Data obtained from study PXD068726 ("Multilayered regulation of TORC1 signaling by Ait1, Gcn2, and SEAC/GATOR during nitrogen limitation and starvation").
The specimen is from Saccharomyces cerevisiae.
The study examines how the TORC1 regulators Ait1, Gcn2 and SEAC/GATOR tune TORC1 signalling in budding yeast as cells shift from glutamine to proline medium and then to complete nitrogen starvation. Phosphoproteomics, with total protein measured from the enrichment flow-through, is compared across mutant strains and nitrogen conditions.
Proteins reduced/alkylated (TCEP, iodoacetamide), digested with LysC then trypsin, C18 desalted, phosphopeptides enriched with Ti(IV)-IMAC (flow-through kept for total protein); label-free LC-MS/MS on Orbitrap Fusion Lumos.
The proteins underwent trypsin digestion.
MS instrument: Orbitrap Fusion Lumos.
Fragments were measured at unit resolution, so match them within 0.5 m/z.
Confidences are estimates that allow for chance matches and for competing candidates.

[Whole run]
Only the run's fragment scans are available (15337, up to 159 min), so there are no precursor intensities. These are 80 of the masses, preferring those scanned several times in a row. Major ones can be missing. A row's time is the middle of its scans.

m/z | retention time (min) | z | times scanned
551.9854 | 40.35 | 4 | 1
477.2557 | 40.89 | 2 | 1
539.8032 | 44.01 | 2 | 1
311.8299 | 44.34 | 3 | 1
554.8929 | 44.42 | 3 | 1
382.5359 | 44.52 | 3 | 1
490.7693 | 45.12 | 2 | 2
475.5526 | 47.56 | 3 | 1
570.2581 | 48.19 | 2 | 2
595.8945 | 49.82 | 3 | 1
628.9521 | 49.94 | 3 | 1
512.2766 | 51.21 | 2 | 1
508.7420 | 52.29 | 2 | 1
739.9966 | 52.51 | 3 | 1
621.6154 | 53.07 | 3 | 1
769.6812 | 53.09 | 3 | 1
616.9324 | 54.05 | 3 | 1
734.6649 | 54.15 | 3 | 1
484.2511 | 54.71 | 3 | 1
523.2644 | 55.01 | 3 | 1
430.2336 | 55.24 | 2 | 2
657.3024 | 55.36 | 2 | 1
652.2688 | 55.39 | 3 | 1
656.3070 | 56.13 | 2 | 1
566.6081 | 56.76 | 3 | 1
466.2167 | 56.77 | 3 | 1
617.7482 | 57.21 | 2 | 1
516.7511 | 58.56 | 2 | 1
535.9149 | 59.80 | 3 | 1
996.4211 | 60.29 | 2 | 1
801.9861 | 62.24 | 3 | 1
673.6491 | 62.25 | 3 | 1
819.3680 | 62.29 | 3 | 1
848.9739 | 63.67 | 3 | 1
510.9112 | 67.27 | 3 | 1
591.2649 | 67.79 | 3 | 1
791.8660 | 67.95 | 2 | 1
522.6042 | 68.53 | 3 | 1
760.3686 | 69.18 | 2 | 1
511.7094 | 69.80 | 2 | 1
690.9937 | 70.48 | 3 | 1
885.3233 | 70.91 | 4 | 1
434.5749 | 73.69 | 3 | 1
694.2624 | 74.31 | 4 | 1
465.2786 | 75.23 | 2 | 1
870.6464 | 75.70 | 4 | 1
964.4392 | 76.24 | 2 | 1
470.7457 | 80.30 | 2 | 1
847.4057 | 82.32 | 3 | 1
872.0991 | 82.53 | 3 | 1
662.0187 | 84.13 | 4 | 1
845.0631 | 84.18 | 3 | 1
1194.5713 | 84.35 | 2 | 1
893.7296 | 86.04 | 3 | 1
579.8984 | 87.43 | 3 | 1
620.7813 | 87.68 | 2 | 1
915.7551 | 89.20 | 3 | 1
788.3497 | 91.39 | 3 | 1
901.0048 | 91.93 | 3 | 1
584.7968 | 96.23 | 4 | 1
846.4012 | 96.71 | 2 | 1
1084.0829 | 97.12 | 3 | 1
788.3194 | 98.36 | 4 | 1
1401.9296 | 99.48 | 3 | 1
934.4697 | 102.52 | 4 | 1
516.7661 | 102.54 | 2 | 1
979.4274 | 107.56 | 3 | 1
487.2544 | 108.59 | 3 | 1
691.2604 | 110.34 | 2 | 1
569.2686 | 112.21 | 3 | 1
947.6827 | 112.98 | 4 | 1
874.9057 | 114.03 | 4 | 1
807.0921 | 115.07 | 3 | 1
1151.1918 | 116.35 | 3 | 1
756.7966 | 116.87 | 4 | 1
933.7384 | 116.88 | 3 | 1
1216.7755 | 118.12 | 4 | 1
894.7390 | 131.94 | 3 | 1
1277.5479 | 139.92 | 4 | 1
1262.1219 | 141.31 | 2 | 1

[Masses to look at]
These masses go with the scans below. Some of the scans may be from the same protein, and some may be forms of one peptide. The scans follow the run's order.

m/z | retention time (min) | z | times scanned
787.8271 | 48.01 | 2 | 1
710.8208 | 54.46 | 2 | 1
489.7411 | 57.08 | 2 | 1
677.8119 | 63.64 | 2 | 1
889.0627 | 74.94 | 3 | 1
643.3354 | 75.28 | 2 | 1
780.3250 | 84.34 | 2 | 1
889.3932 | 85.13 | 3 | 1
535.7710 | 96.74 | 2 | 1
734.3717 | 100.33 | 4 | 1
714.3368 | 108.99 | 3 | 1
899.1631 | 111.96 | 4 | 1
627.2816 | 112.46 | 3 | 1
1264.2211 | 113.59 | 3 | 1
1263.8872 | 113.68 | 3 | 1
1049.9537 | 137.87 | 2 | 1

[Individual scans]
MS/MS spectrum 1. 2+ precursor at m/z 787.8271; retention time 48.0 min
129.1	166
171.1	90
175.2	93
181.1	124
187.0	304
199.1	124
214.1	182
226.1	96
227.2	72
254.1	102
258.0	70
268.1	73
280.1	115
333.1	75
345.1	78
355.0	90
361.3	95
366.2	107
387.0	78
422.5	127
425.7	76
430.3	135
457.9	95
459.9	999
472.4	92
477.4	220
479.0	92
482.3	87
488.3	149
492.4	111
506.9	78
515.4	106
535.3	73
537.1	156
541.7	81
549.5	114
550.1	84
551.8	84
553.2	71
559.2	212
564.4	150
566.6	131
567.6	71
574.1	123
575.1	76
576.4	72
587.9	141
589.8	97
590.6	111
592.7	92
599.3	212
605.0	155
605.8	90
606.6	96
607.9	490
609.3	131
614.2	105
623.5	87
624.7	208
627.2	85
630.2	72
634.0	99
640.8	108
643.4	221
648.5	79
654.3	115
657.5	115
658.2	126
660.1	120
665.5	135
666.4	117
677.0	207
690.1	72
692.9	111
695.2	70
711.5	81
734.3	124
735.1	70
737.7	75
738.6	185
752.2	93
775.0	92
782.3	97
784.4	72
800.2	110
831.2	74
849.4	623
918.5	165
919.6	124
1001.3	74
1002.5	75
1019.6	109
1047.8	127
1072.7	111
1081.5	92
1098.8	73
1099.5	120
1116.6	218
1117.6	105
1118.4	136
Match: SSGEPTS(ph)PSTSSNTR, secure, 98%
Assigned peaks: 175.2 b2 or y1, 214.1 b3-H2O, 361.3 b4, 430.3 a5, 459.9 y9-H3PO4++, 477.4 y4, 564.4 y5, 607.9 y11++, 648.5 y6-NH3, 665.5 y6, 849.4 y8, 918.5 y9-H3PO4, 919.6 y9-H3PO4 isotope, 1019.6 y10-H3PO4, 1098.8 b11, 1116.6 y11-H3PO4

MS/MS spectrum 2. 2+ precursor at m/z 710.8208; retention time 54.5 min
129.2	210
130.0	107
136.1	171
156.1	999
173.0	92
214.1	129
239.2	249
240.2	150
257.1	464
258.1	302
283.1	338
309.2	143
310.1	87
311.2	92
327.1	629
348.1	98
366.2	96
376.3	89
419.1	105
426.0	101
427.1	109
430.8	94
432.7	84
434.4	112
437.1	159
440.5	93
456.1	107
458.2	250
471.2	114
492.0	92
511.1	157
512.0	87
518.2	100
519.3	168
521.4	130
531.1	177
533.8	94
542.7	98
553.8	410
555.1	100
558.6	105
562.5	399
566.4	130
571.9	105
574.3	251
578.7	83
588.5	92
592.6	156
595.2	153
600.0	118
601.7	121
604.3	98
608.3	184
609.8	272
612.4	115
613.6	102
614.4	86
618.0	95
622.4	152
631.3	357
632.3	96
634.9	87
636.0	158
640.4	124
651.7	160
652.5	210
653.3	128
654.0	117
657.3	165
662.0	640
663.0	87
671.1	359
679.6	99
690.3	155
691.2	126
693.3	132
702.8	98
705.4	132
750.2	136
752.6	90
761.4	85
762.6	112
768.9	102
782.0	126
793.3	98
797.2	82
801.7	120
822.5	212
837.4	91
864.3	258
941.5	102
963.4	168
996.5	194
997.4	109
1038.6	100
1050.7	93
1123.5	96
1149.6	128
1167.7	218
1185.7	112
Match: RTS(ph)PIDNVSNTH, probable, 95%
Assigned peaks: 129.2 a1, 156.1 y1, 257.1 y2, 327.1 b3-H3PO4, 458.2 y4, 662.0 precursor-H3PO4++, 671.1 y6, 750.2 b6, 864.3 b7, 963.4 b8, 996.5 y9, 997.4 y9 isotope, 1167.7 b11-H3PO4

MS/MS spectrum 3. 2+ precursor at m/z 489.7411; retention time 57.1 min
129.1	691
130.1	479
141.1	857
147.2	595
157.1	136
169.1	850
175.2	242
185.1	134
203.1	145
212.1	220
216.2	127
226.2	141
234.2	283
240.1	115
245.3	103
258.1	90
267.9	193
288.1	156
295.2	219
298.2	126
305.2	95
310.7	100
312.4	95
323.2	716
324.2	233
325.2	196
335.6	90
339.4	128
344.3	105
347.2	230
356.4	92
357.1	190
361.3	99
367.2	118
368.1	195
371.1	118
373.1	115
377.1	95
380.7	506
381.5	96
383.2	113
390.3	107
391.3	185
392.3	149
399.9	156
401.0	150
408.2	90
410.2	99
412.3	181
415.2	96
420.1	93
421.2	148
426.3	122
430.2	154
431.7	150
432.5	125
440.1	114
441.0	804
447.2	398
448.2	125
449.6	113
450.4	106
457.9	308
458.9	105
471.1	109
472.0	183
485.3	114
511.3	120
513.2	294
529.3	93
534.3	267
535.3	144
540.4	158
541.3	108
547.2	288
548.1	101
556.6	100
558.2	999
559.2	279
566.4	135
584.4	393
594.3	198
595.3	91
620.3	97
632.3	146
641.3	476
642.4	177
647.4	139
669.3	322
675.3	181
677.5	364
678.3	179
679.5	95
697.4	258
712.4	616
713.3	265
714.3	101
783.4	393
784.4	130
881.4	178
Match: PAAT(ph)PNLSK, probable, 90%
Assigned peaks: 129.1 y1-H2O, 141.1 a2, 147.2 y1, 169.1 b2, 212.1 a3, 234.2 y2, 240.1 b3, 323.2 b4-H3PO4, 347.2 y3, 421.2 b4, 441.0 precursor-H3PO4++, 534.3 b6-H3PO4, 558.2 y5, 559.2 y5 isotope, 632.3 b6, 641.3 y6-H3PO4, 642.4 y6-H3PO4 isotope, 647.4 b7-H3PO4, 712.4 y7-H3PO4, 713.3 y7-H3PO4 isotope, 783.4 y8-H3PO4, 784.4 y8-H3PO4 isotope, 881.4 y8

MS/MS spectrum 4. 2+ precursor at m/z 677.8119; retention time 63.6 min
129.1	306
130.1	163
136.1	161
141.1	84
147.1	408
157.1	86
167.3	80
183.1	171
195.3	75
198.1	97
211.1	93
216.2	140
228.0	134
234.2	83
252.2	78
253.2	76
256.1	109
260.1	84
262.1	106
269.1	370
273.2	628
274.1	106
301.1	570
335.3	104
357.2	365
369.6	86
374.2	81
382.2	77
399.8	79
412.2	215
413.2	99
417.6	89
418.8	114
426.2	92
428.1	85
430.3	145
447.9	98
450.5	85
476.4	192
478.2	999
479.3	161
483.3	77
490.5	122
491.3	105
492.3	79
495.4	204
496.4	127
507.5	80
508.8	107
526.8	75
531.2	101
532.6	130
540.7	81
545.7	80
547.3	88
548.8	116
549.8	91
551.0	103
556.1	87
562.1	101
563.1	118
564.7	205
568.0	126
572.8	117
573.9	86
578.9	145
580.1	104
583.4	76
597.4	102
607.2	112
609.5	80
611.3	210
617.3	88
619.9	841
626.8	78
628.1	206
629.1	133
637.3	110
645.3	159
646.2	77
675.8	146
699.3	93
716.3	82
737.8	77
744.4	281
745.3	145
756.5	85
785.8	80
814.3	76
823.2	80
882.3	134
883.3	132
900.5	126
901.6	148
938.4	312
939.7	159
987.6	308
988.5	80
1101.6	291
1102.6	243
Match: HYETNVSS(ph)PLK, probable, 95% / HYETNVS(ph)SPLK, outside chance, 5%
Assigned peaks for the first candidate: 129.1 y1-H2O, 136.1 imm(Y), 147.1 y1, 260.1 y2, 273.2 a2, 301.1 b2, 357.2 y3, 412.2 b3-H2O, 426.2 y4-H3PO4, 430.3 b3, 531.2 b4, 609.5 y10++, 611.3 y5, 645.3 b5, 646.2 b5 isotope, 744.4 b6, 745.3 b6 isotope, 814.3 b7-NH3, 900.5 b8-H3PO4

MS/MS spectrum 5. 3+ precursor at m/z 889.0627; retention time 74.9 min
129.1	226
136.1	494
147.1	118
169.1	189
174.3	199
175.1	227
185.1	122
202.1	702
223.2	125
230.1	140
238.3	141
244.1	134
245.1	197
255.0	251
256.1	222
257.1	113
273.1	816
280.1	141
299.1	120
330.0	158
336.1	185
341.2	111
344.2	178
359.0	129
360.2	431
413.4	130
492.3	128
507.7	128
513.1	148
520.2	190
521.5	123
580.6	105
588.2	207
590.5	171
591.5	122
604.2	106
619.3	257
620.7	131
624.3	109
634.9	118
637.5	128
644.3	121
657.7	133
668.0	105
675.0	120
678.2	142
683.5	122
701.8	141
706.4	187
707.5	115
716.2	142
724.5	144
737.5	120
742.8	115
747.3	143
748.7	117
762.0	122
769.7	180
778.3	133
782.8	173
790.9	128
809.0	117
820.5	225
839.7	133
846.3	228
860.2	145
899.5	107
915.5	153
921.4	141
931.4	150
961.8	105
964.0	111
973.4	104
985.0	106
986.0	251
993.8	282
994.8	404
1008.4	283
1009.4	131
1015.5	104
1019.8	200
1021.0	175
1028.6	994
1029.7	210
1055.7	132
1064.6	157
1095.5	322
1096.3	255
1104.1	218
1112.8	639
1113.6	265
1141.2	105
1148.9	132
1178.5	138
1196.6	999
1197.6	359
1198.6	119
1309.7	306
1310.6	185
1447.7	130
Match: NSAAPAS(ph)PLSNEHITSSTNSGSDANR, favoured, 70% / NSAAPASPLS(ph)NEHITSSTNSGSDANR, outside chance, 25%
Assigned peaks for the first candidate: 175.1 y1, 185.1 b2-NH3, 202.1 b2, 238.3 y4++, 273.1 b3, 344.2 b4, 360.2 y3, 619.3 y6, 706.4 y7, 820.5 y8 or b16-H2O++, 921.4 y9, 1008.4 y10, 1009.4 y10 isotope, 1028.6 y20-H3PO4++, 1095.5 y11, 1096.3 y11 isotope, 1112.8 y21++ or y22-H3PO4++, 1178.5 y12-H2O, 1196.6 y12, 1197.6 y12 isotope, 1309.7 y13, 1310.6 y13 isotope

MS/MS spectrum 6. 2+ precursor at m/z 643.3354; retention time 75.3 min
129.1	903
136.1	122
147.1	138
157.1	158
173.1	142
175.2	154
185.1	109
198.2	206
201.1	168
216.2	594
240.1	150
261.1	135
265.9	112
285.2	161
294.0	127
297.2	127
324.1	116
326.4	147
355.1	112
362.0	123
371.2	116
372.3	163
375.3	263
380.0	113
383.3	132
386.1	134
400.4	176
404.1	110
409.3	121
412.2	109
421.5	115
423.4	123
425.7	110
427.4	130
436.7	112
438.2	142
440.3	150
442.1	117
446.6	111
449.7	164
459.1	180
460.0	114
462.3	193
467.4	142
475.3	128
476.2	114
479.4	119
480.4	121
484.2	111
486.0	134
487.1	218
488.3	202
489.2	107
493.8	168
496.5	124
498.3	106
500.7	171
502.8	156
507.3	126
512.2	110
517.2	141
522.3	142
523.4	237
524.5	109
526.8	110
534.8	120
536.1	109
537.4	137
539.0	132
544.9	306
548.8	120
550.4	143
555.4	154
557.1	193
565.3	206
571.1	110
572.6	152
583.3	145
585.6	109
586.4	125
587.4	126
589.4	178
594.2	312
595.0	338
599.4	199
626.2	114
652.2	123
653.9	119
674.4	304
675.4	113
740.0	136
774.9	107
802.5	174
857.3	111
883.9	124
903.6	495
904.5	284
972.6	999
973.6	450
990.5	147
Match: SKS(ph)TQSVLSLR, favoured, 80% / S(ph)KSTQSVLSLR, outside chance, 15%
Assigned peaks for the first candidate: 157.1 y1-H2O, 175.2 y1, 198.2 b2-H2O, 216.2 b2, 285.2 b3-H3PO4, 355.1 a3, 375.3 y3, 484.2 b4, 488.3 y4, 587.4 y5, 674.4 y6, 675.4 y6 isotope, 802.5 y7, 903.6 y8, 904.5 y8 isotope, 972.6 y9-H3PO4, 973.6 y9-H3PO4 isotope

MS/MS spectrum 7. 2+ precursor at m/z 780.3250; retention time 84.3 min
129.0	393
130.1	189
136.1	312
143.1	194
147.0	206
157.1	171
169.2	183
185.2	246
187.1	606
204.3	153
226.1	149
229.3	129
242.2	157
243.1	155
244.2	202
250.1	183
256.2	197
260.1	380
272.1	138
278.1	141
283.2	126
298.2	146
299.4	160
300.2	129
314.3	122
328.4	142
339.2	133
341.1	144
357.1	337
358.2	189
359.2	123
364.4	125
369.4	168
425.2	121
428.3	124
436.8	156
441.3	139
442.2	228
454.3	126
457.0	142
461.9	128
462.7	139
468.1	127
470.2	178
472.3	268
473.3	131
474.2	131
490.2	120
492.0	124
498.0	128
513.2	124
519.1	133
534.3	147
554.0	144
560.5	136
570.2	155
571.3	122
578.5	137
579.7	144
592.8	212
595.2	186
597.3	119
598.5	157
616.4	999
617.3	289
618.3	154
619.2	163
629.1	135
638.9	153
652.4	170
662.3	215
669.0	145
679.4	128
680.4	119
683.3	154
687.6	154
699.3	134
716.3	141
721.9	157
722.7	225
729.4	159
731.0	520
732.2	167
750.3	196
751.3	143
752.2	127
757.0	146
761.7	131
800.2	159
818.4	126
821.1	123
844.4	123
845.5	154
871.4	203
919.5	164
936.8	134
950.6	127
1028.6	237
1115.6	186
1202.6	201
Match: VC(cam)SS(ph)DSDLPGSDIK, uncertain, 50% / VC(cam)SSDS(ph)DLPGSDIK, outside chance, 30% / VC(cam)S(ph)SDSDLPGSDIK, outside chance, 20%
Assigned peaks for the first candidate: 129.0 y1-H2O, 147.0 y1, 242.2 b2-H2O or y2-H2O, 260.1 b2 or y2, 357.1 y3-H2O, 519.1 y5, 616.4 y6, 617.3 y6 isotope, 629.1 b5, 716.3 b6, 729.4 y7, 844.4 y8, 1115.6 y11-H3PO4

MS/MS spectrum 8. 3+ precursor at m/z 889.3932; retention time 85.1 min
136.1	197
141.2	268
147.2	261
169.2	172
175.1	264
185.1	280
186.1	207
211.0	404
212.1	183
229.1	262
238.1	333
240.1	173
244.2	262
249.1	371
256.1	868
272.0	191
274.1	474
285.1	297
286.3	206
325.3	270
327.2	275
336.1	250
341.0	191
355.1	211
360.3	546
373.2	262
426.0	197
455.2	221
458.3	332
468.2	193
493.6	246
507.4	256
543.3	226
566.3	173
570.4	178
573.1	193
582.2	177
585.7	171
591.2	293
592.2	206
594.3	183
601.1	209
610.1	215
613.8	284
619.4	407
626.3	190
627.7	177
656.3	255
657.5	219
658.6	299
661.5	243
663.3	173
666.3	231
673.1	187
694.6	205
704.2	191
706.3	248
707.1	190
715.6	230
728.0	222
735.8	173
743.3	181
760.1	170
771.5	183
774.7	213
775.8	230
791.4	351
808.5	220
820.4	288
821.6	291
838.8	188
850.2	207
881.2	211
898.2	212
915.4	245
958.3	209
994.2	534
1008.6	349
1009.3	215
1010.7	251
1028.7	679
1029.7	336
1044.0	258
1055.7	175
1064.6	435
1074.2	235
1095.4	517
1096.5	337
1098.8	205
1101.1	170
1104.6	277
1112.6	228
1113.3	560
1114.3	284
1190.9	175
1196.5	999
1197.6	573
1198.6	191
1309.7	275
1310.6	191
Match: N(deam)S(ph)AAPASPLSNEHITSSTNSGSDANR, probable, 85% / something else, outside chance, 15%
Assigned peaks: 175.1 y1, 185.1 b2-H3PO4, 238.1 y4++, 256.1 b3-H3PO4, 327.2 b4-H3PO4, 336.1 b3-H2O, 360.3 y3, 619.4 y6, 663.3 b7-NH3 or y19+++, 706.3 y7, 735.8 b14++, 820.4 y8, 994.2 y19++, 1008.6 y10, 1095.4 y11, 1196.5 y12, 1197.6 y12 isotope, 1309.7 y13, 1310.6 y13 isotope

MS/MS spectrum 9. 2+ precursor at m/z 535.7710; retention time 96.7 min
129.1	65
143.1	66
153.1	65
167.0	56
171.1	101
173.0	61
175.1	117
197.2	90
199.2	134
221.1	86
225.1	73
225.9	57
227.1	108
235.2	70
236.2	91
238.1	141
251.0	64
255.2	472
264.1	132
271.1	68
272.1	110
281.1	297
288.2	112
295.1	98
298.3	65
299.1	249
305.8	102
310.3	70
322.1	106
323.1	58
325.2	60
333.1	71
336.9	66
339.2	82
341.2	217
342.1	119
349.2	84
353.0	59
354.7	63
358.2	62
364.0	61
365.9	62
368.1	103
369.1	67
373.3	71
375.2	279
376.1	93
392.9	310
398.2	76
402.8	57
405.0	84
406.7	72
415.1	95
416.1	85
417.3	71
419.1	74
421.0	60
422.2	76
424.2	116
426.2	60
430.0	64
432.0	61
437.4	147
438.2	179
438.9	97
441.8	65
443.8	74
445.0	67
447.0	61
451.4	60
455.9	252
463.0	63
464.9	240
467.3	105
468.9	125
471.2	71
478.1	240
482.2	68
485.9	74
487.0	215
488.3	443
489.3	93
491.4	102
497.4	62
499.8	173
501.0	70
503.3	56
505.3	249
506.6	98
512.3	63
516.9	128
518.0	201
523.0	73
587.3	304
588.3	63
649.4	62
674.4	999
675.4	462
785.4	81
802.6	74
Match: S(ph)TQSVLSLR, favoured, 65% / ST(ph)QSVLSLR, outside chance, 30%
Assigned peaks for the first candidate: 171.1 b2-H3PO4, 175.1 y1, 251.0 b2-H2O, 271.1 y2-NH3, 288.2 y2, 299.1 b3-H3PO4, 375.2 y3, 376.1 y3 isotope, 392.9 y7-H2O++, 487.0 precursor-H3PO4++, 488.3 y4, 489.3 y4 isotope, 587.3 y5, 588.3 y5 isotope, 674.4 y6, 675.4 y6 isotope, 785.4 y7-NH3, 802.6 y7

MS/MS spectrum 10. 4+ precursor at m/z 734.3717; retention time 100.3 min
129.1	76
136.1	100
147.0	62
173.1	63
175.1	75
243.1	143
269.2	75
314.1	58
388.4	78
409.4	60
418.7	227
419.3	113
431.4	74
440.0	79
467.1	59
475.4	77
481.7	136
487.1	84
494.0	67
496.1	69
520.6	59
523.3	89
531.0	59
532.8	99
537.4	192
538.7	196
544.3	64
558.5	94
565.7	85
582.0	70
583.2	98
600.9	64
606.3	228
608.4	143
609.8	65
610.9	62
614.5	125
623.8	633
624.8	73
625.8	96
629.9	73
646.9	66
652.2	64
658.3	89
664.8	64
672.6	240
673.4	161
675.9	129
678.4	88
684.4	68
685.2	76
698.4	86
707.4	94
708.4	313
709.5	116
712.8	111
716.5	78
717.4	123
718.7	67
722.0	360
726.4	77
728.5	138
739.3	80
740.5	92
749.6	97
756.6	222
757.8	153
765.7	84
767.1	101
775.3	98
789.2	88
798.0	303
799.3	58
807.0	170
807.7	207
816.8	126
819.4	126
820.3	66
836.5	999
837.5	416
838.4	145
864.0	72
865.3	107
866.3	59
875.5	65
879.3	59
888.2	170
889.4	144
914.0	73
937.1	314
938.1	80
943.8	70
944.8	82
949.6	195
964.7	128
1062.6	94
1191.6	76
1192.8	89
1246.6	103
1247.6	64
Match: RQS(ph)IDHGVGSEPVSTIEIIPSDSFRK, probable, 90% / RQSIDHGVGS(ph)EPVSTIEIIPSDSFRK, outside chance, 5%
Assigned peaks for the first candidate: 147.0 y1, 269.2 y4++, 409.4 b6++, 475.4 y8++, 481.7 b13+++, 537.4 y4, 672.6 b12++, 712.8 b13-H2O++, 716.5 b14-H3PO4++, 722.0 b13++, 739.3 y6, 756.6 b14-H2O++, 765.7 b14++, 767.1 b15-H3PO4++, 807.0 b15-H2O++, 819.4 y7-NH3, 820.3 y7-NH3 isotope, 836.5 y7, 837.5 y7 isotope, 875.5 b8-H3PO4, 888.2 b17-H3PO4++, 937.1 b17++, 944.8 b18-H3PO4++ or y17-NH3++, 949.6 y8, 1062.6 y9, 1191.6 y10, 1246.6 b11, 1247.6 b11 isotope

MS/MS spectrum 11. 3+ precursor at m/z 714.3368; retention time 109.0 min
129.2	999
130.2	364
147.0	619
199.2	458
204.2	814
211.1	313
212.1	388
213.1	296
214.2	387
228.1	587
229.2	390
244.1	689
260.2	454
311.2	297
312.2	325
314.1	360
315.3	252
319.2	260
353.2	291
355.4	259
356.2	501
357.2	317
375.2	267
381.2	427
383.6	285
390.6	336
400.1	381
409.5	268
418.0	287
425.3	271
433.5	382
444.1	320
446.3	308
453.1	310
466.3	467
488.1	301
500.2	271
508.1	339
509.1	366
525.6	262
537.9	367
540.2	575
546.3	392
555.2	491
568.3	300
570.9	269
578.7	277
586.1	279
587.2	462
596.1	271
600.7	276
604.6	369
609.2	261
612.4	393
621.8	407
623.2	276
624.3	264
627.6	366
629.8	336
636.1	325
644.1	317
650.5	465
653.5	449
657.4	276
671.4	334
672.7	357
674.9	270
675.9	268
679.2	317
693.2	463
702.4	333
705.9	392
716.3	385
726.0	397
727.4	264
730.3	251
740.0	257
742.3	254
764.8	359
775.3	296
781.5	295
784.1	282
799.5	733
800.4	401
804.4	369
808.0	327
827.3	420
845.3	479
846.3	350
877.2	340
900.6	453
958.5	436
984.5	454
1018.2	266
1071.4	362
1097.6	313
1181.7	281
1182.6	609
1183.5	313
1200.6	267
Match: NNNTSQIS(ph)STNTPDVIDLK, outside chance, 25% / NNNTSQISS(ph)TNTPDVIDLK, outside chance, 25% / NNNTSQISST(ph)NTPDVIDLK, outside chance, 20% / NNNTSQISSTNT(ph)PDVIDLK, outside chance, 15% / something else, outside chance, 15%
Assigned peaks for the first candidate: 147.0 y1, 260.2 y2, 375.2 y3, 444.1 b4, 488.1 y4, 508.1 y9++, 587.2 y5, 623.2 b12-H3PO4++, 702.4 y6, 742.3 y13++, 781.5 y7-H2O, 799.5 y7, 800.4 y7 isotope, 827.3 b15++, 900.6 y8

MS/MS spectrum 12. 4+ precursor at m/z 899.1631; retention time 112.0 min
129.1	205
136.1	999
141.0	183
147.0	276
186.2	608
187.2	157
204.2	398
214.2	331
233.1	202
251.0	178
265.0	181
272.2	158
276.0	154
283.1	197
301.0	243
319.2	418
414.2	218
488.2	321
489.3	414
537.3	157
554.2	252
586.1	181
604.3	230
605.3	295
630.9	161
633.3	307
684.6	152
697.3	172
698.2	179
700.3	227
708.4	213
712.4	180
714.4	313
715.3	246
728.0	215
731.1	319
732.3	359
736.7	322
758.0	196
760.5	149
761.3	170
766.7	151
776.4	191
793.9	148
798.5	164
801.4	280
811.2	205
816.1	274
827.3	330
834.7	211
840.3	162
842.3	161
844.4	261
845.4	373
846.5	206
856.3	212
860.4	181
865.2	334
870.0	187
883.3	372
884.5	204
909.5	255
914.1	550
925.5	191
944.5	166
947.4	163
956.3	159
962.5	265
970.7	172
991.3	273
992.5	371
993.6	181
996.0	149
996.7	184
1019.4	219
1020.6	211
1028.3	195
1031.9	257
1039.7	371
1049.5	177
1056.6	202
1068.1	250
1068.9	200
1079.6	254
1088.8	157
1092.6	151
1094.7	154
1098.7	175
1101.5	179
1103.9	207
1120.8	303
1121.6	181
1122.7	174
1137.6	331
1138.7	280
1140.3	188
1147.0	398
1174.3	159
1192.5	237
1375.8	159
Match: NVASSRT(ph)EPSTPS(ph)RPVPPDSSYEFIQDGLN(deam)GK, probable, 90%
Assigned peaks: 129.1 y1-H2O, 136.1 imm(Y), 147.0 y1, 186.2 a2 or y2-H2O, 204.2 y2, 214.2 b2, 319.2 y3, 489.3 y5, 604.3 y6, 605.3 b12-H3PO4++, 714.4 y7-H2O, 732.3 y7, 845.4 y8, 846.5 y8 isotope, 865.2 b16-H3PO4++, 914.1 b16++, 992.5 y9, 993.6 y9 isotope, 1192.5 y21++ or b11-H2O

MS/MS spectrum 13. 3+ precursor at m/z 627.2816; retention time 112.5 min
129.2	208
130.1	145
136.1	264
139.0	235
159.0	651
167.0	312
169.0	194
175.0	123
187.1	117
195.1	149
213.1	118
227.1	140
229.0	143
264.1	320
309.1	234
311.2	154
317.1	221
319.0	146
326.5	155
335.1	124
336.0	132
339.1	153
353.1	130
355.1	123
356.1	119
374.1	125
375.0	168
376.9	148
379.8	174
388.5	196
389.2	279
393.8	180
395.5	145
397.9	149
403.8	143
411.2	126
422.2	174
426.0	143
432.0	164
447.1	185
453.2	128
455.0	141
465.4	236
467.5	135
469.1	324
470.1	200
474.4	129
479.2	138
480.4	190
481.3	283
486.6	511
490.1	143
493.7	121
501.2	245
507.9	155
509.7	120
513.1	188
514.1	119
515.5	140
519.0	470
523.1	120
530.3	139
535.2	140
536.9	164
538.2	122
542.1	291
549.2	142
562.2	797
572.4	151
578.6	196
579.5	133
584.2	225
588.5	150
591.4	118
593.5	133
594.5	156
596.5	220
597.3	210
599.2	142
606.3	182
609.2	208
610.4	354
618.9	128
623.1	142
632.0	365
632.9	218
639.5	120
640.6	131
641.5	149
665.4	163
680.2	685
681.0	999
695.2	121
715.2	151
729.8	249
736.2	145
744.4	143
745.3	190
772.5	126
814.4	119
Match: SAS(ph)PPAS(ph)PSYPSIFRR, uncertain, 40% / something else, uncertain, 60%
Assigned peaks: 136.1 imm(Y), 159.0 b2, 175.0 y1, 422.2 b5-H3PO4, 486.6 y12+++ or y13-H3PO4+++, 519.0 y13+++, 562.2 y9++, 591.4 y4, 632.0 y11-H3PO4++, 681.0 y11++

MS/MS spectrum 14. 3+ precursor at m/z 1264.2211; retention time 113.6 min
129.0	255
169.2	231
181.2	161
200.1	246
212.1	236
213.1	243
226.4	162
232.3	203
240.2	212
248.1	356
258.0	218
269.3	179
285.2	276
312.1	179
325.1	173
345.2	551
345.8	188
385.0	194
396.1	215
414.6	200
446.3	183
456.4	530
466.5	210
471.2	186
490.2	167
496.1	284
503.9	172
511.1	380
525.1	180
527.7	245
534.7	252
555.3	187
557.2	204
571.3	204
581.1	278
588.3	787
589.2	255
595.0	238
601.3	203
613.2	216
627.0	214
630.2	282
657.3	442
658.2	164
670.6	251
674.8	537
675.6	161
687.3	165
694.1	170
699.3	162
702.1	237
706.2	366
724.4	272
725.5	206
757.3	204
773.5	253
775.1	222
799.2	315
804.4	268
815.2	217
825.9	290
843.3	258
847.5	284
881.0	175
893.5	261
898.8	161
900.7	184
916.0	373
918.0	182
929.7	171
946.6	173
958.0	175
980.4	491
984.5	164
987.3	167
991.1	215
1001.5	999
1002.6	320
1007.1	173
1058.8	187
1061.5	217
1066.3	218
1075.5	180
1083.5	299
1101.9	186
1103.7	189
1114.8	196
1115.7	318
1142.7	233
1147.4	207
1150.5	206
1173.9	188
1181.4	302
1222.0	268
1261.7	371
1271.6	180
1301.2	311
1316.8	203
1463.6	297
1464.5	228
Match: NVKGEEDADEEET(ph)AEGQTNSISDFLGEQVNEPTK picked at isotope +1, uncertain, 45% / NVKGEEDADEEETAEGQTNS(ph)ISDFLGEQVNEPTK picked at isotope +1, outside chance, 35% / NVKGEEDADEEETAEGQT(ph)NSISDFLGEQVNEPTK picked at isotope +1, outside chance, 15% / NVKGEEDADEEETAEGQTNSIS(ph)DFLGEQVNEPTK picked at isotope +1, outside chance, 5%
Assigned peaks for the first candidate: 200.1 b4++, 248.1 y2, 325.1 b3-NH3, 345.2 y3, 571.3 y5-NH3, 588.3 y5, 589.2 y5 isotope, 657.3 b6, 658.2 b6 isotope, 687.3 y6, 799.2 b14++, 815.2 y7 or b15-H3PO4++, 843.3 b8 or b16-H3PO4++, 958.0 b18-H3PO4++, 984.5 y9-NH3, 1001.5 y9, 1002.6 y9 isotope, 1007.1 b18++, 1261.7 y11, 1463.6 y13, 1464.5 y13 isotope

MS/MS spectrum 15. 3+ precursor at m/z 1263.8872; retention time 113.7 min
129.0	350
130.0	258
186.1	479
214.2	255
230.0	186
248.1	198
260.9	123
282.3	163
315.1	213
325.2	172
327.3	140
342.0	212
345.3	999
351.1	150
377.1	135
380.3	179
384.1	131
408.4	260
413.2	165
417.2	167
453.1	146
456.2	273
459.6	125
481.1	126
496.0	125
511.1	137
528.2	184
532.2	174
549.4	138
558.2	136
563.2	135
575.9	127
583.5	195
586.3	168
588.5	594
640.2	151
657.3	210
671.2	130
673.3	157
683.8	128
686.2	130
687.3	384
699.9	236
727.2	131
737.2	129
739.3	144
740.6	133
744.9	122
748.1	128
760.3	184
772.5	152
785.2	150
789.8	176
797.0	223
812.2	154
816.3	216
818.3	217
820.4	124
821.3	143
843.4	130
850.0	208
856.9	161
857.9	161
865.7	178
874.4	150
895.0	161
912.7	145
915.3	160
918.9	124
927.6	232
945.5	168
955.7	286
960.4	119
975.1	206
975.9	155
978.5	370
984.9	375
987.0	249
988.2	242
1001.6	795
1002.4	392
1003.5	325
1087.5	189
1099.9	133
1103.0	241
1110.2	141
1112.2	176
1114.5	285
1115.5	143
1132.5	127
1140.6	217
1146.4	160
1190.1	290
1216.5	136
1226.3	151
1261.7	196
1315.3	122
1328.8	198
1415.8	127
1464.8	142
Match: NVKGEEDADEEETAEGQTNSIS(ph)DFLGEQVNEPTK, outside chance, 30% / NVKGEEDADEEET(ph)AEGQTNSISDFLGEQVNEPTK, outside chance, 25% / NVKGEEDADEEETAEGQTNS(ph)ISDFLGEQVNEPTK, outside chance, 25% / NVKGEEDADEEETAEGQT(ph)NSISDFLGEQVNEPTK, outside chance, 10%
Assigned peaks for the first candidate: 129.0 y1-H2O, 186.1 a2, 214.2 b2, 248.1 y2, 327.3 y3-H2O, 345.3 y3, 408.4 y7++, 528.2 b5, 588.5 y5, 657.3 b6, 673.3 b12++, 687.3 y6, 772.5 b7 or y13++, 843.4 b8, 1001.6 y9, 1002.4 y9 isotope, 1087.5 b10, 1114.5 y10, 1115.5 y10 isotope, 1216.5 b11, 1261.7 y11

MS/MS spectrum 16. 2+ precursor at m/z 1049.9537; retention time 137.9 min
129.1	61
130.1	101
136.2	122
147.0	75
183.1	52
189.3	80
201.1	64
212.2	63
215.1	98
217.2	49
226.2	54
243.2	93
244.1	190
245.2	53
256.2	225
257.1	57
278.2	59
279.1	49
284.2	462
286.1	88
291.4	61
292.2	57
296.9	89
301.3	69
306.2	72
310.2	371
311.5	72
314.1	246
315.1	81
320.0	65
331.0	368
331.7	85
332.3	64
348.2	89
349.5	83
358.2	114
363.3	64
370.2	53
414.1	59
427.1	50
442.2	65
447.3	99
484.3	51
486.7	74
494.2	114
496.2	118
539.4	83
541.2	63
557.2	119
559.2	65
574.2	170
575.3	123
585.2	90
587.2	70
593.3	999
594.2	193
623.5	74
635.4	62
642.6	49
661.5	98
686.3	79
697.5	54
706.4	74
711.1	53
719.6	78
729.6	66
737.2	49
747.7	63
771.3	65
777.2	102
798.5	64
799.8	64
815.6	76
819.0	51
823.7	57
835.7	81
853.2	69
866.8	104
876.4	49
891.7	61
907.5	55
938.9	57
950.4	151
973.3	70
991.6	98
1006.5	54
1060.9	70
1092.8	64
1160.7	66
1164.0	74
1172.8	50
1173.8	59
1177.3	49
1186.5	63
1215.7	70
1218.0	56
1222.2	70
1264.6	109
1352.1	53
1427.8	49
Match: S(ph)FNQDYNTVDELPWYK, secure, 98%
Assigned peaks: 129.1 y1-H2O, 130.1 y1-NH3, 136.2 imm(Y), 147.0 y1, 217.2 b2-H3PO4, 296.9 b2-H2O, 310.2 y2, 331.0 b3-H3PO4, 496.2 y3, 557.2 b4, 574.2 b5-H3PO4, 593.3 y4, 594.2 y4 isotope, 706.4 y5, 737.2 b6-H3PO4, 950.4 y7, 1264.6 y10 or b10, 1427.8 y11

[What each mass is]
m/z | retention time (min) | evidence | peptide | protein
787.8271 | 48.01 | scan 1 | SSGEPTS(ph)PSTSSNTR | HEK2
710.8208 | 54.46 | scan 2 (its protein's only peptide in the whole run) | RTS(ph)PIDNVSNTH | NUT2 (rests on one peptide)
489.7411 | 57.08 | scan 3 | PAAT(ph)PNLSK | -
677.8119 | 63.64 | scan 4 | HYETNVSS(ph)PLK (site uncertain) | BCK1
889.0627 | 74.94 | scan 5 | NSAAPAS(ph)PLSNEHITSSTNSGSDANR (site uncertain) | TCO89
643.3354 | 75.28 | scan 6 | SKS(ph)TQSVLSLR (site uncertain) | TCO89
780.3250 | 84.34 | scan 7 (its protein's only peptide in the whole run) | VC(cam)SS(ph)DSDLPGSDIK (site uncertain) | CMK1 (rests on one peptide)
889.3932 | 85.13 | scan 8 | N(deam)S(ph)AAPASPLSNEHITSSTNSGSDANR | TCO89
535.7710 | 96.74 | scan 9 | S(ph)TQSVLSLR (site uncertain) | TCO89
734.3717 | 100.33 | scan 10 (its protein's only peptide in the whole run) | RQS(ph)IDHGVGSEPVSTIEIIPSDSFRK (site uncertain) | POL3 (rests on one peptide)
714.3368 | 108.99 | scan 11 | NNNTSQIS(ph)STNTPDVIDLK (site uncertain) | ARP8
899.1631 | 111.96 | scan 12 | NVASSRT(ph)EPSTPS(ph)RPVPPDSSYEFIQDGLN(deam)GK | BCK1
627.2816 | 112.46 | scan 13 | SAS(ph)PPAS(ph)PSYPSIFRR (only a guess) | BCK1, if the peptide is right
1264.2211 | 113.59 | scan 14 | NVKGEEDADEEET(ph)AEGQTNSISDFLGEQVNEPTK picked at isotope +1 (site uncertain) | RPN1
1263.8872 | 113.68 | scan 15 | NVKGEEDADEEETAEGQTNSIS(ph)DFLGEQVNEPTK (site uncertain) | RPN1
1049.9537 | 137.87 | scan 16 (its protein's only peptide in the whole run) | S(ph)FNQDYNTVDELPWYK | SFK1 (rests on one peptide)

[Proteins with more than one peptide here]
- Scans 4 and 12: 2 peptides of Serine/threonine-protein kinase BCK1/SLK1/SSP31 (BCK1, Q01389). These scans cover residues 404-414 and 1073-1104 of its 1478 residues. Scan 13 may belong here too.
- Scans 5, 6, 8 and 9: 3 peptides of Target of rapamycin complex 1 subunit TCO89 (TCO89, Q08921). These scans cover residues 136-146 and 540-565 of its 799 residues.